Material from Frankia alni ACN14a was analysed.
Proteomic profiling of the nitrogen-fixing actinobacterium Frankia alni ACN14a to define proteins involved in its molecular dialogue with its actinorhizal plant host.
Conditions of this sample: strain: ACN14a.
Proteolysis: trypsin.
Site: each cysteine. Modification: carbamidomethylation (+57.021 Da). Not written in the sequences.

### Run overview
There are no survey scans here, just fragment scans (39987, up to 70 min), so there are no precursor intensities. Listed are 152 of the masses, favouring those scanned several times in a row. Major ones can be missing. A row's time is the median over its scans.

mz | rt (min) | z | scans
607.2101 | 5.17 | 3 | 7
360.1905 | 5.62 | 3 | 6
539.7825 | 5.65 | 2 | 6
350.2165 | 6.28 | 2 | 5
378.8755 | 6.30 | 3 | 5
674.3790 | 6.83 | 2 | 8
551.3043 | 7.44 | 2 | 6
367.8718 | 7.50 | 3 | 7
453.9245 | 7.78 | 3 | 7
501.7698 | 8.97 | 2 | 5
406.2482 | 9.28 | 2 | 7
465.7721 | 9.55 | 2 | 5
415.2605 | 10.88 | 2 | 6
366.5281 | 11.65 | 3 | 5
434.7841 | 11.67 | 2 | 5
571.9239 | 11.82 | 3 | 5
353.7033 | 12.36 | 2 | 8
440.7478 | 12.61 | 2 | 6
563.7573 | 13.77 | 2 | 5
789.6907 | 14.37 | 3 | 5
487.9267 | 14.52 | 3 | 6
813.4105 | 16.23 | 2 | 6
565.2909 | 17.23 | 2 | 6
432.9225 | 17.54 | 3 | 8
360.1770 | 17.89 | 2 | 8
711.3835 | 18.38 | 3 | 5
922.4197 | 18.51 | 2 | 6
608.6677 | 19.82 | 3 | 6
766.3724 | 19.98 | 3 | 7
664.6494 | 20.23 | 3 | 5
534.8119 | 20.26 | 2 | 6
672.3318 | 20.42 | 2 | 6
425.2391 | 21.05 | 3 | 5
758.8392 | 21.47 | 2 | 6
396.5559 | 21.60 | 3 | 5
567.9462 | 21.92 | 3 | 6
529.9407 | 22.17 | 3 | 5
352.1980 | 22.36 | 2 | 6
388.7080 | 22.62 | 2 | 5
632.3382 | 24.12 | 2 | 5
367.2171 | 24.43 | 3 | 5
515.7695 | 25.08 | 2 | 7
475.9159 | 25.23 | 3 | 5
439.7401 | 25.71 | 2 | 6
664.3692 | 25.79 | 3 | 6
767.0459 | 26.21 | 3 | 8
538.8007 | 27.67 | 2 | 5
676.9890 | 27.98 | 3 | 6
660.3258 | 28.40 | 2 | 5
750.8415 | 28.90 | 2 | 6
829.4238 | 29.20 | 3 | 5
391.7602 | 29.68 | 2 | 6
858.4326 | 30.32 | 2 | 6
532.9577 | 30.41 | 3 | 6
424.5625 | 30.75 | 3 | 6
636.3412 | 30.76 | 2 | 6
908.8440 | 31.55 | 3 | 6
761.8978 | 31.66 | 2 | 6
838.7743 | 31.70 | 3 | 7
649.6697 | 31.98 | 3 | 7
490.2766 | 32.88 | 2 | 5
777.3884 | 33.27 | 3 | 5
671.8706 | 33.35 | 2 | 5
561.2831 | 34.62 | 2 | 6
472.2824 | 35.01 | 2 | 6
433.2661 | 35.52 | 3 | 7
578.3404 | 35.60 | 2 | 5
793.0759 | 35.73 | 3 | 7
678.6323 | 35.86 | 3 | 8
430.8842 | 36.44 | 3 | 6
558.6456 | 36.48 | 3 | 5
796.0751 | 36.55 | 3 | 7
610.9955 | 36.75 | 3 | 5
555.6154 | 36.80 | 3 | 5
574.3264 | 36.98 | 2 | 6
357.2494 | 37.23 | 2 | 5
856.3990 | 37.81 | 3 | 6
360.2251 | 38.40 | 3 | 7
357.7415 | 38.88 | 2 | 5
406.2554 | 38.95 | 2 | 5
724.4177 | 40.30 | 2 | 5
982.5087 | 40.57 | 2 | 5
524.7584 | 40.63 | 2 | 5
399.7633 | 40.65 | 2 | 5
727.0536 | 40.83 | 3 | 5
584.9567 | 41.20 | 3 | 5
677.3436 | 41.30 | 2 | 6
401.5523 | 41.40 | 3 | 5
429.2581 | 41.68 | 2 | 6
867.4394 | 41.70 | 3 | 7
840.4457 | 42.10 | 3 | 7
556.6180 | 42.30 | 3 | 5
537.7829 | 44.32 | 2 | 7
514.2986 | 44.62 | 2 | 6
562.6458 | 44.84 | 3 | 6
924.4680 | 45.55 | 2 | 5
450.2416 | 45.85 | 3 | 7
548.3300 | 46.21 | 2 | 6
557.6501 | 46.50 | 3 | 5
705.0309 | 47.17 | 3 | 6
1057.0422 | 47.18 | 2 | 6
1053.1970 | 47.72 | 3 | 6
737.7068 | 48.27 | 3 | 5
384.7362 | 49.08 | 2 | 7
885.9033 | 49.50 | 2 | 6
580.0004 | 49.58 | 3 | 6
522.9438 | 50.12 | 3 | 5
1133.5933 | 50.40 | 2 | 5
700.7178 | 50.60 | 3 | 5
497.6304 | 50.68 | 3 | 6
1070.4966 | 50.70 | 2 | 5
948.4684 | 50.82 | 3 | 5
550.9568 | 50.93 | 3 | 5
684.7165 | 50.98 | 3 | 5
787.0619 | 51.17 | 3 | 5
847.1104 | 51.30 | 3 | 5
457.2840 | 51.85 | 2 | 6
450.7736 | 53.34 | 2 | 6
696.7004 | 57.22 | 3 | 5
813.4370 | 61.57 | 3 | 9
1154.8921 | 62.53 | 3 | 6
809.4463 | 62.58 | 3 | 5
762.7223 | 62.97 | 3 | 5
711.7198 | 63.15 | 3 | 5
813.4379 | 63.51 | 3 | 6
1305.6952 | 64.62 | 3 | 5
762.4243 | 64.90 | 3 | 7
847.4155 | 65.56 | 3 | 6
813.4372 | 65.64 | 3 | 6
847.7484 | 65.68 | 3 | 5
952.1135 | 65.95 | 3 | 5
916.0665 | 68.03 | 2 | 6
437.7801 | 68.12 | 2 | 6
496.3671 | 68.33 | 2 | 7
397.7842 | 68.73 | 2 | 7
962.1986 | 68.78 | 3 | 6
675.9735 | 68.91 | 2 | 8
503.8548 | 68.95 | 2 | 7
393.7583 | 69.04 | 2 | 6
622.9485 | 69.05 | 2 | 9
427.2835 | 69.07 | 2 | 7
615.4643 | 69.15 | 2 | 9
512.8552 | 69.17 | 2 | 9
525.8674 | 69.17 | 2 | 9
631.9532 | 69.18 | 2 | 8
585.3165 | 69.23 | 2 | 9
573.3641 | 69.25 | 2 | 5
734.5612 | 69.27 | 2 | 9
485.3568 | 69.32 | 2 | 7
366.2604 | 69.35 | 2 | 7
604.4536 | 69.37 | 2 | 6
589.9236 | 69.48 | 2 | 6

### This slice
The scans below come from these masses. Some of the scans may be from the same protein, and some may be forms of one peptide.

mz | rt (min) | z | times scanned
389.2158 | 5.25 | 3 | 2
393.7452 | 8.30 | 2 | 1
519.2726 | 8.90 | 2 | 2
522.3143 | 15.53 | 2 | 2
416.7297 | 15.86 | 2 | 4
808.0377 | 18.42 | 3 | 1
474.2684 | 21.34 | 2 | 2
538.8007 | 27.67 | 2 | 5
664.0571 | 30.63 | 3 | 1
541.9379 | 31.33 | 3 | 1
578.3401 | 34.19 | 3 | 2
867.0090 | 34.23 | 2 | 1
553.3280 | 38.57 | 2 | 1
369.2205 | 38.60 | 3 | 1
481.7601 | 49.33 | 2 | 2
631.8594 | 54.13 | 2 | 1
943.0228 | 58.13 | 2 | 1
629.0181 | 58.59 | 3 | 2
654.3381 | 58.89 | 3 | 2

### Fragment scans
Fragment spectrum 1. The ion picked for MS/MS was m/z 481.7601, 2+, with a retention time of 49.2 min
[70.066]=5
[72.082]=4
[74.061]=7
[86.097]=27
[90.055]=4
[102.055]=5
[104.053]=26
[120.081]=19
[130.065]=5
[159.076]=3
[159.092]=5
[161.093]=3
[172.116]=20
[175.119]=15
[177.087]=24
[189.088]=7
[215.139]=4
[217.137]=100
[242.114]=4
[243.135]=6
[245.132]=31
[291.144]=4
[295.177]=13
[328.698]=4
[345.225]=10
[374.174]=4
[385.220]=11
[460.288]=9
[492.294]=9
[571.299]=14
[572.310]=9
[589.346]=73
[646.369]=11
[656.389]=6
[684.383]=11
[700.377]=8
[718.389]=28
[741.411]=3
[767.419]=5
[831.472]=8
Top candidate: MLEPFGIR
Posterior probability: 0.99
Fragment ions: 70.07 immonium P, 86.10 immonium L/I, 102.06 immonium E, 104.05 immonium M, 120.08 immonium F, 175.12 y1, 215.14 internal-LE-CO, 217.14 a2, 243.14 internal-LE, 245.13 b2, 295.18 y5++, 345.23 y3, 374.17 b3, 492.29 y4, 589.35 y5, 700.38 y6-H2O, 718.39 y6, 831.47 y7

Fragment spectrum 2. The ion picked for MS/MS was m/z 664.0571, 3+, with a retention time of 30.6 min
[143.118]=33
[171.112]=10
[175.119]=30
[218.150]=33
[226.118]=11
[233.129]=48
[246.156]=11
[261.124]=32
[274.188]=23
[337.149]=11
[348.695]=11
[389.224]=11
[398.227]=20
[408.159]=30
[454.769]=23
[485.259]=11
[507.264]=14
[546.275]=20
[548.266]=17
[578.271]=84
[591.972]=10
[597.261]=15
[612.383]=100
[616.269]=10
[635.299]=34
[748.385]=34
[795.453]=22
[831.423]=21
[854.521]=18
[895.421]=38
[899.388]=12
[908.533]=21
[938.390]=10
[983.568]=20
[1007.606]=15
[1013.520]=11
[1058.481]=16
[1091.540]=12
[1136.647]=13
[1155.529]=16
Top candidate: TRHTLSVLVENKPGVLAR
Posterior probability: 0.90
Fragment ions: 175.12 y1, 246.16 y2, 348.70 b6++, 389.22 b7-H2O++, 398.23 b7++, 454.77 b8++, 612.38 y6, 795.45 b7, 854.52 y8, 908.53 b8, 983.57 y9, 1007.61 b9, 1136.65 b10

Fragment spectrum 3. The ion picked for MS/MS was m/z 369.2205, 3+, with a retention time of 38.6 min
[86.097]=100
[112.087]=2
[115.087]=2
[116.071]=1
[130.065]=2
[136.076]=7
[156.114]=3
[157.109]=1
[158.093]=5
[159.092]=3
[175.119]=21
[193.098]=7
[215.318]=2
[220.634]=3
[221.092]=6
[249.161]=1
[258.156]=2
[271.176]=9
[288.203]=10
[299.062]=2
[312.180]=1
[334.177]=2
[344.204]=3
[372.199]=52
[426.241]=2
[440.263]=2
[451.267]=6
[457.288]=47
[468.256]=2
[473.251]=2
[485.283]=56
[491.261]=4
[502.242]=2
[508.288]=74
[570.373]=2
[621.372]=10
Top candidate: RTNLLGYLR
Posterior probability: 0.99
Fragment ions: 86.10 immonium L/I, 112.09 immonium R-NH3, 136.08 immonium Y, 157.11 y1-H2O, 158.09 y1-NH3, 175.12 y1, 193.10 internal-GY-CO, 221.09 internal-GY, 258.16 b2, 271.18 y2-NH3, 288.20 y2, 334.18 internal-LGY, 344.20 a3, 372.20 b3, 451.27 y3, 457.29 a4, 468.26 b4-NH3, 485.28 b4, 491.26 y4-NH3, 508.29 y4, 621.37 y5

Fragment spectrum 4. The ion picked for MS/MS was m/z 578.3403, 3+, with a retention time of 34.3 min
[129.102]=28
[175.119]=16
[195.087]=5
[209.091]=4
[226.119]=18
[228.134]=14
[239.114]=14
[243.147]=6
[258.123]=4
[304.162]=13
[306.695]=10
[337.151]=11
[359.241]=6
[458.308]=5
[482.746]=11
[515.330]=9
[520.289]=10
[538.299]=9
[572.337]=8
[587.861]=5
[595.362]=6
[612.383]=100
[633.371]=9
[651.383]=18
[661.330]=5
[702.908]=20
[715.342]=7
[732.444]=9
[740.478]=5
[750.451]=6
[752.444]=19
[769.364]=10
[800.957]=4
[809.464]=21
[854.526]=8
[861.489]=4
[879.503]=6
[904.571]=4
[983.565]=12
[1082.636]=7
Compared with scan 2, this peptide measures about 257.15 Da lighter. Shared peaks include scan 2's y1, y6, y8 and y9. Moved by the same mass: scan 2's b7 to 538.30 (b5 here), b8 to 651.38 (b6 here), b9 to 750.45 (b7 here).
Top candidate: HTLSVLVENKPGVLAR
Posterior probability: 0.99
Fragment ions: 175.12 y1, 239.11 b2, 243.15 internal-NK, 306.70 y6++, 359.24 y3, 458.31 y4, 515.33 y5, 520.29 b5-H2O, 538.30 b5, 572.34 precursor-H2O+++, 595.36 y6-NH3, 612.38 y6, 633.37 b6-H2O, 651.38 b6, 732.44 b7-H2O, 740.48 y7, 750.45 b7, 854.53 y8, 861.49 b8-H2O, 983.57 y9, 1082.64 y10

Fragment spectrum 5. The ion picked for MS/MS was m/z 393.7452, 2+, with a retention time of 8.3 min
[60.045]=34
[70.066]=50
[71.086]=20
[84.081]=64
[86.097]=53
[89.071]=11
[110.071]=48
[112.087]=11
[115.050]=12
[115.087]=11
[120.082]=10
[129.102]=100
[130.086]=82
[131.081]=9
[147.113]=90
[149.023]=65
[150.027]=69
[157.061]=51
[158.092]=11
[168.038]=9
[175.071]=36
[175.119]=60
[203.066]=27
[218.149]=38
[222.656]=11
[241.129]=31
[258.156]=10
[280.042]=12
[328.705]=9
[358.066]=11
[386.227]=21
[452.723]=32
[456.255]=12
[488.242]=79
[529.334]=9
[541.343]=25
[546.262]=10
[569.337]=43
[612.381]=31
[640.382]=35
Top candidate: TRPTLAK
Posterior probability: 0.98
Fragment ions: 70.07 immonium P, 84.08 immonium K-NH3, 86.10 immonium L/I, 112.09 immonium R-NH3, 129.10 y1-H2O, 130.09 y1-NH3, 147.11 y1, 218.15 y2, 241.13 b2-NH3, 258.16 b2, 456.26 b4, 529.33 y5, 541.34 a5, 569.34 b5, 612.38 a6, 640.38 b6

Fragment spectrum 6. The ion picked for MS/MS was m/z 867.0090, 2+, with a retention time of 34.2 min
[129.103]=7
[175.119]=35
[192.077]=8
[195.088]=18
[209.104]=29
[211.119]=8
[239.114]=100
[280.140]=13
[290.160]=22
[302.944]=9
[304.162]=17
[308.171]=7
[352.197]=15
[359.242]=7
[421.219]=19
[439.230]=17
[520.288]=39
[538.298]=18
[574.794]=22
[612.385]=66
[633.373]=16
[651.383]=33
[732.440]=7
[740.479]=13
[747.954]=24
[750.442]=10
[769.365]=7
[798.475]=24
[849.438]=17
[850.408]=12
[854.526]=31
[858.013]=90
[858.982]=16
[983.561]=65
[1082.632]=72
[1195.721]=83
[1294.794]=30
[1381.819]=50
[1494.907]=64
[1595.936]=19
Same neutral mass as scan 4, in a different charge state and at about the same time. Recurring here: scan 4's b7, y1, y3, y6, y7, y8, y9 and y10.
Top candidate: HTLSVLVENKPGVLAR
Posterior probability: 0.99
Fragment ions: 175.12 y1, 211.12 a2, 239.11 b2, 352.20 b3, 359.24 y3, 421.22 b4-H2O, 439.23 b4, 520.29 b5-H2O, 538.30 b5, 612.39 y6, 633.37 b6-H2O, 651.38 b6, 732.44 b7-H2O, 740.48 y7, 747.95 y14++, 750.44 b7, 798.48 y15++, 854.53 y8, 858.01 precursor-H2O++, 983.56 y9, 1082.63 y10, 1195.72 y11, 1294.79 y12, 1381.82 y13, 1494.91 y14, 1595.94 y15

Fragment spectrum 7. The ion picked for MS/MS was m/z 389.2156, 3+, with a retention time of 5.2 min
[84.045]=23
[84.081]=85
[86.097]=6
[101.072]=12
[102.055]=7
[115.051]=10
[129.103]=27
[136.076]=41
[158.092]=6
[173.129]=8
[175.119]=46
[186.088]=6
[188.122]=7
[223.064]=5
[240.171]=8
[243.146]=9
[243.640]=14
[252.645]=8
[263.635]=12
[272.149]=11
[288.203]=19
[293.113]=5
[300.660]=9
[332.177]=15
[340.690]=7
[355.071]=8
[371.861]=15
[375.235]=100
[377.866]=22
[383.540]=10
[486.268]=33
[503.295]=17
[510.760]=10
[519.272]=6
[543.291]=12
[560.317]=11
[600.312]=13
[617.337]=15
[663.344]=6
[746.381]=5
Top candidate: KKYEGGQSIR
Posterior probability: 0.99
Fragment ions: 84.05 immonium E-H2O, 84.08 immonium K-NH3, 86.10 immonium L/I, 101.07 immonium Q, 102.06 immonium E, 115.05 internal-GG, 129.10 b2++, 136.08 immonium Y, 158.09 y1-NH3, 175.12 y1, 186.09 internal-GQ, 188.12 y3++, 240.17 b2-NH3, 243.15 y4-H2O++, 243.64 y4-NH3++, 272.15 y5-NH3++, 288.20 y2, 293.11 internal-YE, 300.66 y6-NH3++, 332.18 b6++, 375.24 y3, 383.54 precursor-NH3+++, 486.27 y4-NH3, 503.30 y4, 510.76 y9-NH3++, 519.27 y9++, 543.29 y5-NH3, 560.32 y5, 600.31 y6-NH3, 617.34 y6, 663.34 b6, 746.38 y7

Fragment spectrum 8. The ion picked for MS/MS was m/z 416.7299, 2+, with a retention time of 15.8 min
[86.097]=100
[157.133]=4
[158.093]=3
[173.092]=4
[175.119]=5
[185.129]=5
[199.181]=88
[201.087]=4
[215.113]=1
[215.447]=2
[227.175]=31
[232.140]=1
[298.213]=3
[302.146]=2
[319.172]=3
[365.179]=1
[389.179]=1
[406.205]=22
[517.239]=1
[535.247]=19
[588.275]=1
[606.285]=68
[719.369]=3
Top candidate: LLAESSGR
Posterior probability: 0.99
Fragment ions: 86.10 immonium L/I, 157.13 internal-LA-CO, 158.09 y1-NH3, 173.09 internal-AE-CO, 175.12 y1, 185.13 internal-LA, 199.18 a2, 201.09 internal-AE, 215.11 y2-NH3, 227.18 b2, 232.14 y2, 298.21 b3, 302.15 y3-NH3, 319.17 y3, 389.18 y4-NH3, 406.21 y4, 517.24 y5-H2O, 535.25 y5, 588.28 y6-H2O, 606.29 y6, 719.37 y7

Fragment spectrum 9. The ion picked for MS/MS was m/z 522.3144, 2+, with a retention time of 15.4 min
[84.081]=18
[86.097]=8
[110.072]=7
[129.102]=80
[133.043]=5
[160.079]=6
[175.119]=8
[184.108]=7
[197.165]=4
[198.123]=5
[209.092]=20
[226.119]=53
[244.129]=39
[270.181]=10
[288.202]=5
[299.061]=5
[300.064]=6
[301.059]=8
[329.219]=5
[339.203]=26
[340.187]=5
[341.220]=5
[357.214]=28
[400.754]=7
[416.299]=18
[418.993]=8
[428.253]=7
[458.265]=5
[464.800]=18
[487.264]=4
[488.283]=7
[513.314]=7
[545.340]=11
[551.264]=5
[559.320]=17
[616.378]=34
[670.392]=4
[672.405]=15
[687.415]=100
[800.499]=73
Top candidate: DKLAAELRK
Posterior probability: 0.99
Fragment ions: 84.08 immonium K-NH3, 86.10 immonium L/I, 129.10 y1-H2O, 226.12 b2-H2O, 244.13 b2, 329.22 a3, 339.20 b3-H2O, 340.19 b3-NH3, 357.21 b3, 400.75 y7++, 416.30 y3, 428.25 b4, 464.80 y8++, 513.31 precursor-H2O++, 545.34 y4, 616.38 y5, 670.39 y6-NH3, 687.42 y6, 800.50 y7

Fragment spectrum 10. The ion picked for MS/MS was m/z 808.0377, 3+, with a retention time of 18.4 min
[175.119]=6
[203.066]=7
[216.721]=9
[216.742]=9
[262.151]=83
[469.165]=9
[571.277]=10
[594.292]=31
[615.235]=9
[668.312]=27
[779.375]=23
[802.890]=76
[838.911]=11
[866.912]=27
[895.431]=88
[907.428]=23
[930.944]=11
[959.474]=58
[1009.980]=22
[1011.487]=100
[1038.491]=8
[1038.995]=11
Top candidate: unassigned

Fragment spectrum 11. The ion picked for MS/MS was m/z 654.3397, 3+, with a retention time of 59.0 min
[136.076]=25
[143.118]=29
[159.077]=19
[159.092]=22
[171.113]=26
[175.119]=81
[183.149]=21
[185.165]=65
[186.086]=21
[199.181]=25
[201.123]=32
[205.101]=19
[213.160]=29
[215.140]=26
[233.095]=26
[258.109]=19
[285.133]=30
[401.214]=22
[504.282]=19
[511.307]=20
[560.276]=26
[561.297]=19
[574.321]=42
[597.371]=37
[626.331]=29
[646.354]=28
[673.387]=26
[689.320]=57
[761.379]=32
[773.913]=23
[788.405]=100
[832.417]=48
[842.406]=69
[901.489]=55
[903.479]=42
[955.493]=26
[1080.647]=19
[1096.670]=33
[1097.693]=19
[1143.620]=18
Top candidate: ANLDAYAVLELVEEQQR
Posterior probability: 0.90
Fragment ions: 136.08 immonium Y, 175.12 y1, 186.09 b2, 560.28 y4, 689.32 y5, 788.41 y6, 901.49 y7, 1143.62 y9

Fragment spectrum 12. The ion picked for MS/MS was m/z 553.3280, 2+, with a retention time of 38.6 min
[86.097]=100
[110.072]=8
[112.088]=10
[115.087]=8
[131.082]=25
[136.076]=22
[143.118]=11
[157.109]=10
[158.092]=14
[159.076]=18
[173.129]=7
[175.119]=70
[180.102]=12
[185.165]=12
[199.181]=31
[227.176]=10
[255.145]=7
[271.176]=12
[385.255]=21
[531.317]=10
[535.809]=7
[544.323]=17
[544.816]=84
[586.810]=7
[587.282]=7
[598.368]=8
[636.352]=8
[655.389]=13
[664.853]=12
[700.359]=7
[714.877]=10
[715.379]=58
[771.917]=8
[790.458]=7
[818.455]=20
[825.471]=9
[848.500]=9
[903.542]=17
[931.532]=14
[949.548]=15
Top candidate: RTNLLGYLR
Posterior probability: 0.99
Fragment ions: 86.10 immonium L/I, 112.09 immonium R-NH3, 136.08 immonium Y, 157.11 y1-H2O, 158.09 y1-NH3, 175.12 y1, 199.18 internal-LL-CO, 227.18 internal-LL, 271.18 y2-NH3, 544.32 precursor-H2O++, 544.82 precursor-NH3++, 598.37 b5, 655.39 b6, 790.46 a7, 818.46 b7, 848.50 y7, 903.54 a8, 931.53 b8, 949.55 y8

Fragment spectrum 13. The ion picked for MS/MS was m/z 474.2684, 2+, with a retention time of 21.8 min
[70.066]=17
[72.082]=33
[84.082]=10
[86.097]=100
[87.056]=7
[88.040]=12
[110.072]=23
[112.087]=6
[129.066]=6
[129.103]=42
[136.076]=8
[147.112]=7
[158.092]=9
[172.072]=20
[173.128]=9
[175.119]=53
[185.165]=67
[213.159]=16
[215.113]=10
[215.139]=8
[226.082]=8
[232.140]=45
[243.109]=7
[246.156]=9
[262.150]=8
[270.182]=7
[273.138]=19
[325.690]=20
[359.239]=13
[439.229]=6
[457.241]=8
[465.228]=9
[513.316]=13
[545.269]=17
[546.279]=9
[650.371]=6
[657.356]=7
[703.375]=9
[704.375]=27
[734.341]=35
Top candidate: no reliable match

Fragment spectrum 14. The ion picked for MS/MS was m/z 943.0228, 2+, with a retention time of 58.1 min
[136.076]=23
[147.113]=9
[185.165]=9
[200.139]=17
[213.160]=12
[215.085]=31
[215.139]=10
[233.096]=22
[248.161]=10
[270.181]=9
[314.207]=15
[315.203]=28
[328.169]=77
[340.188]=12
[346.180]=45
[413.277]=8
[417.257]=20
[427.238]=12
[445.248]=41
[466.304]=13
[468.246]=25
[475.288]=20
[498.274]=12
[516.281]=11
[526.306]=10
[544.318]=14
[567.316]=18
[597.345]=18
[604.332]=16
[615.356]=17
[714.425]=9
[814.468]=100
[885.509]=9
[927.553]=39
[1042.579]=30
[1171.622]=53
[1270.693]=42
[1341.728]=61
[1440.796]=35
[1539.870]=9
Top candidate: MTIVVAVEDLPLEQVTK
Posterior probability: 0.99
Fragment ions: 147.11 y1, 185.17 internal-IV-CO, 213.16 internal-IV, 215.09 b2-H2O, 215.14 internal-TI, 233.10 b2, 248.16 y2, 270.18 internal-VVA, 314.21 internal-TIV, 328.17 b3-H2O, 340.19 internal-PLE, 346.18 b3, 413.28 internal-TIVV, 417.26 a4, 427.24 b4-H2O, 445.25 b4, 468.25 internal-PLEQ, 475.29 y4, 526.31 b5-H2O, 544.32 b5, 567.32 internal-PLEQV, 597.35 b6-H2O, 604.33 y5, 615.36 b6, 714.43 b7, 814.47 y7, 927.55 y8, 1042.58 y9, 1171.62 y10, 1270.69 y11, 1341.73 y12, 1440.80 y13, 1539.87 y14

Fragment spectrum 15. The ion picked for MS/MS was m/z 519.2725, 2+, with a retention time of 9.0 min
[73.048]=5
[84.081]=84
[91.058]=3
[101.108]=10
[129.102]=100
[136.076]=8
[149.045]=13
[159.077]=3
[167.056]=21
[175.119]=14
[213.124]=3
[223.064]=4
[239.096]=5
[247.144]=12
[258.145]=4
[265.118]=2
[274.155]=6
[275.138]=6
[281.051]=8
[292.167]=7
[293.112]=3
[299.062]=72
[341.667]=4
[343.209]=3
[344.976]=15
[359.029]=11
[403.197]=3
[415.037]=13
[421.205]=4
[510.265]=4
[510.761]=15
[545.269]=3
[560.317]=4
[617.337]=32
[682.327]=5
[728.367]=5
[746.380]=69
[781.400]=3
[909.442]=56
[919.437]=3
Relative to scan 7, the neutral mass is about 128.09 Da lighter. Recurring here: scan 7's y1, y5, y6 and y7.
Top candidate: KYEGGQSIR
Posterior probability: 0.99
Fragment ions: 84.08 immonium K-NH3, 101.11 a1, 136.08 immonium Y, 175.12 y1, 274.16 b2-H2O, 275.14 b2-NH3, 292.17 b2, 403.20 b3-H2O, 421.21 b3, 510.27 precursor-H2O++, 510.76 precursor-NH3++, 560.32 y5, 617.34 y6, 728.37 y7-H2O, 746.38 y7, 909.44 y8
Likely interfering peptide: SAVVHSDAPR (2+), giving 159.08 b2, 258.15 b3, 343.21 y3, 545.27 y5, 682.33 y6, 781.40 y7

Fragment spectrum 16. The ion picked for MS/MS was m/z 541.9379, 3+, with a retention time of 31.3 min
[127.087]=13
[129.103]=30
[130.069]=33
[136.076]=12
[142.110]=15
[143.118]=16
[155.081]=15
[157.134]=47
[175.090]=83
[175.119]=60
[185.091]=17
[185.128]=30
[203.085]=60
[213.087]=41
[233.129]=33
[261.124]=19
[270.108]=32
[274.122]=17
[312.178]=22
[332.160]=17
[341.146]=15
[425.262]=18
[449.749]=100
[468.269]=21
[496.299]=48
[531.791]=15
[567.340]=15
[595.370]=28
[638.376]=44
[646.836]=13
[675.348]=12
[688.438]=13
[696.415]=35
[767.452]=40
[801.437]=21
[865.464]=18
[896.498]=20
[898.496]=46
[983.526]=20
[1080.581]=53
Top candidate: MAAGPDPSEATVAIHR with an M+1 precursor
Posterior probability: 0.99
Fragment ions: 127.09 internal-GP-CO, 155.08 internal-GP, 157.13 internal-AI-CO, 175.09 a2, 175.12 y1, 185.09 internal-PS, 185.13 internal-AI, 203.09 b2, 213.09 internal-PD, 270.11 internal-GPD, 274.12 b3, 312.18 y2, 341.15 internal-AGPD, 425.26 y3, 496.30 y4, 531.79 y10-H2O++, 595.37 y5, 646.84 y12++, 675.35 y13++, 696.42 y6, 767.45 y7, 896.50 y8, 983.53 y9, 1080.58 y10

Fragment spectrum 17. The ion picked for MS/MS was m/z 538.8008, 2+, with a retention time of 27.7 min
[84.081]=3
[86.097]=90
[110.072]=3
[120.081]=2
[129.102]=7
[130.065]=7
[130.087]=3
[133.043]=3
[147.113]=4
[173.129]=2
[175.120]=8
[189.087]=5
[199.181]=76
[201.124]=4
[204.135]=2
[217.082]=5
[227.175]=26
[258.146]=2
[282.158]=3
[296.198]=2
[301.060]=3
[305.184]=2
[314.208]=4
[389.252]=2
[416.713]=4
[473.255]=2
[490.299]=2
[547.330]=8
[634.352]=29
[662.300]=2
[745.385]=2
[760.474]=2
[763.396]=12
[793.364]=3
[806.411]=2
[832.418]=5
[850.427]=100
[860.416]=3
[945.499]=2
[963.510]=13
Top candidate: ILSESGTTLR
Posterior probability: 0.99
Fragment ions: 86.10 immonium L/I, 173.13 internal-LS-CO, 175.12 y1, 189.09 internal-SE-CO, 199.18 a2, 201.12 internal-LS, 217.08 internal-SE, 227.18 b2, 296.20 b3-H2O, 314.21 b3, 389.25 y3, 416.71 y8-H2O++, 473.26 y9-H2O++, 490.30 y4, 634.35 y6, 745.39 y7-H2O, 763.40 y7, 832.42 y8-H2O, 850.43 y8, 945.50 y9-H2O, 963.51 y9

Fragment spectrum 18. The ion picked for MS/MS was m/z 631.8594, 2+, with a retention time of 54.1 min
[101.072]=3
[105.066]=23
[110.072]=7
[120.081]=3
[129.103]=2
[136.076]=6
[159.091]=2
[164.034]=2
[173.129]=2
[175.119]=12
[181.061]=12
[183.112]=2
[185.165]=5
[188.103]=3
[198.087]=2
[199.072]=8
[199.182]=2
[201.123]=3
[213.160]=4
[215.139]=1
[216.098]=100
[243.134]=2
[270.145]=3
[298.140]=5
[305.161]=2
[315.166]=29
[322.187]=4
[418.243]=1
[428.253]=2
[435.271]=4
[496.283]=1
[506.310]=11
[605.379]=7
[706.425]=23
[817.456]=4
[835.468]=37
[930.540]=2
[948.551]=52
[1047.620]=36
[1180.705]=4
Top candidate: SQVLETVALFR
Posterior probability: 0.99
Fragment ions: 101.07 immonium Q, 120.08 immonium F, 173.13 internal-TV-CO, 175.12 y1, 183.11 internal-TV-H2O, 185.17 internal-VL-CO, 188.10 a2, 198.09 b2-H2O, 199.07 b2-NH3, 201.12 internal-TV, 213.16 internal-VL, 215.14 internal-LE-CO, 216.10 b2, 243.13 internal-LE, 298.14 b3-NH3, 305.16 y2-NH3, 315.17 b3, 322.19 y2, 428.25 b4, 435.27 y3, 506.31 y4, 605.38 y5, 706.43 y6, 817.46 y7-H2O, 835.47 y7, 930.54 y8-H2O, 948.55 y8, 1047.62 y9

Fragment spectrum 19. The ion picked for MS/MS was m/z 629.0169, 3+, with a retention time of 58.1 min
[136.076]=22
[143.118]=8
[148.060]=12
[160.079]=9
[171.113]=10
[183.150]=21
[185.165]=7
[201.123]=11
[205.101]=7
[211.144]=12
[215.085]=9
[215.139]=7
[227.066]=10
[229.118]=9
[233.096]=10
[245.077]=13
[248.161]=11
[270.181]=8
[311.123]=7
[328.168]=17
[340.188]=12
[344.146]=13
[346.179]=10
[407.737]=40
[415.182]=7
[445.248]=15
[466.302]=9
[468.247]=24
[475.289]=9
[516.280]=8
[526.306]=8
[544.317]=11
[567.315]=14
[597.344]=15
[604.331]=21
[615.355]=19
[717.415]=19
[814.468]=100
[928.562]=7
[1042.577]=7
The same neutral mass as scan 14, in a different charge state and at about the same time. Recurring here: scan 14's b4, b5, b6, y2, y4, y5, y7 and y9.
Top candidate: MTIVVAVEDLPLEQVTK
Posterior probability: 0.99
Fragment ions: 143.12 internal-VA-CO, 171.11 internal-VA, 183.15 internal-LP-CO, 201.12 internal-VT, 205.10 a2, 211.14 internal-LP, 215.09 b2-H2O, 215.14 internal-TI, 227.07 internal-ED-H2O, 229.12 internal-VE, 233.10 b2, 245.08 internal-ED, 248.16 y2, 270.18 internal-VVA, 328.17 b3-H2O, 340.19 internal-PLE, 344.15 internal-VED, 346.18 b3, 407.74 y7++, 415.18 internal-AVED, 445.25 b4, 468.25 internal-PLEQ, 475.29 y4, 526.31 b5-H2O, 544.32 b5, 567.32 internal-PLEQV, 597.34 b6-H2O, 604.33 y5, 615.36 b6, 717.42 y6, 814.47 y7, 1042.58 y9

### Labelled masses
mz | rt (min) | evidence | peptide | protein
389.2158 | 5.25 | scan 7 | KKYEGGQSIR | Transcriptional regulator (Q0RH50)
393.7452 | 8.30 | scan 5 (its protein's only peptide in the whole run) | TRPTLAK | Lipopolysaccharide assembly protein A domain-containing protein (Q0RBJ0) (rests on one peptide)
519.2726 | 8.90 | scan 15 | KYEGGQSIR | Transcriptional regulator (Q0RH50)
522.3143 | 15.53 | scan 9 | DKLAAELRK | Transcriptional regulator (Q0RH50)
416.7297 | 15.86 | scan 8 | LLAESSGR | Transcriptional regulator (Q0RH50)
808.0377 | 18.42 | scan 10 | no label | -
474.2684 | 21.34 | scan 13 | no label | -
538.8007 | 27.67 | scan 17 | ILSESGTTLR | Transcriptional regulator (Q0RH50)
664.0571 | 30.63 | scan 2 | TRHTLSVLVENKPGVLAR | ilvH
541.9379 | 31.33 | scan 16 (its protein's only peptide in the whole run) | MAAGPDPSEATVAIHR with an M+1 precursor | Aminoglycoside phosphotransferase domain-containing protein (Q0RJ85) (rests on one peptide)
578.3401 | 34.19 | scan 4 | HTLSVLVENKPGVLAR | ilvH
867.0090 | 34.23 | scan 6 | HTLSVLVENKPGVLAR | ilvH
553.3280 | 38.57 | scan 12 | RTNLLGYLR | cyoB
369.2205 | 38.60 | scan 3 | RTNLLGYLR | cyoB
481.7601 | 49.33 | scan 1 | MLEPFGIR | ilvH
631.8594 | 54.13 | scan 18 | SQVLETVALFR | ilvH
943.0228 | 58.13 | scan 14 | MTIVVAVEDLPLEQVTK | ilvH
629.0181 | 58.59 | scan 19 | MTIVVAVEDLPLEQVTK | ilvH
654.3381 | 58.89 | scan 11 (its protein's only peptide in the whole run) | ANLDAYAVLELVEEQQR | ATP-dependent Clp protease (Q0RKR7) (rests on one peptide)

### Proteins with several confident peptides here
- Scans 1, 2, 4, 6, 14, 18 and 19: 5 peptides of Acetolactate synthase small subunit (ilvH, Q0RDI7). These scans cover residues 2-19, 47-63, 100-110 and 138-145 of its 174 residues.
- Scans 7, 8, 9, 15 and 17: 5 peptides of Transcriptional regulator (FRAAL4541, Q0RH50). These scans cover residues 16-41 and 49-58 of its 72 residues.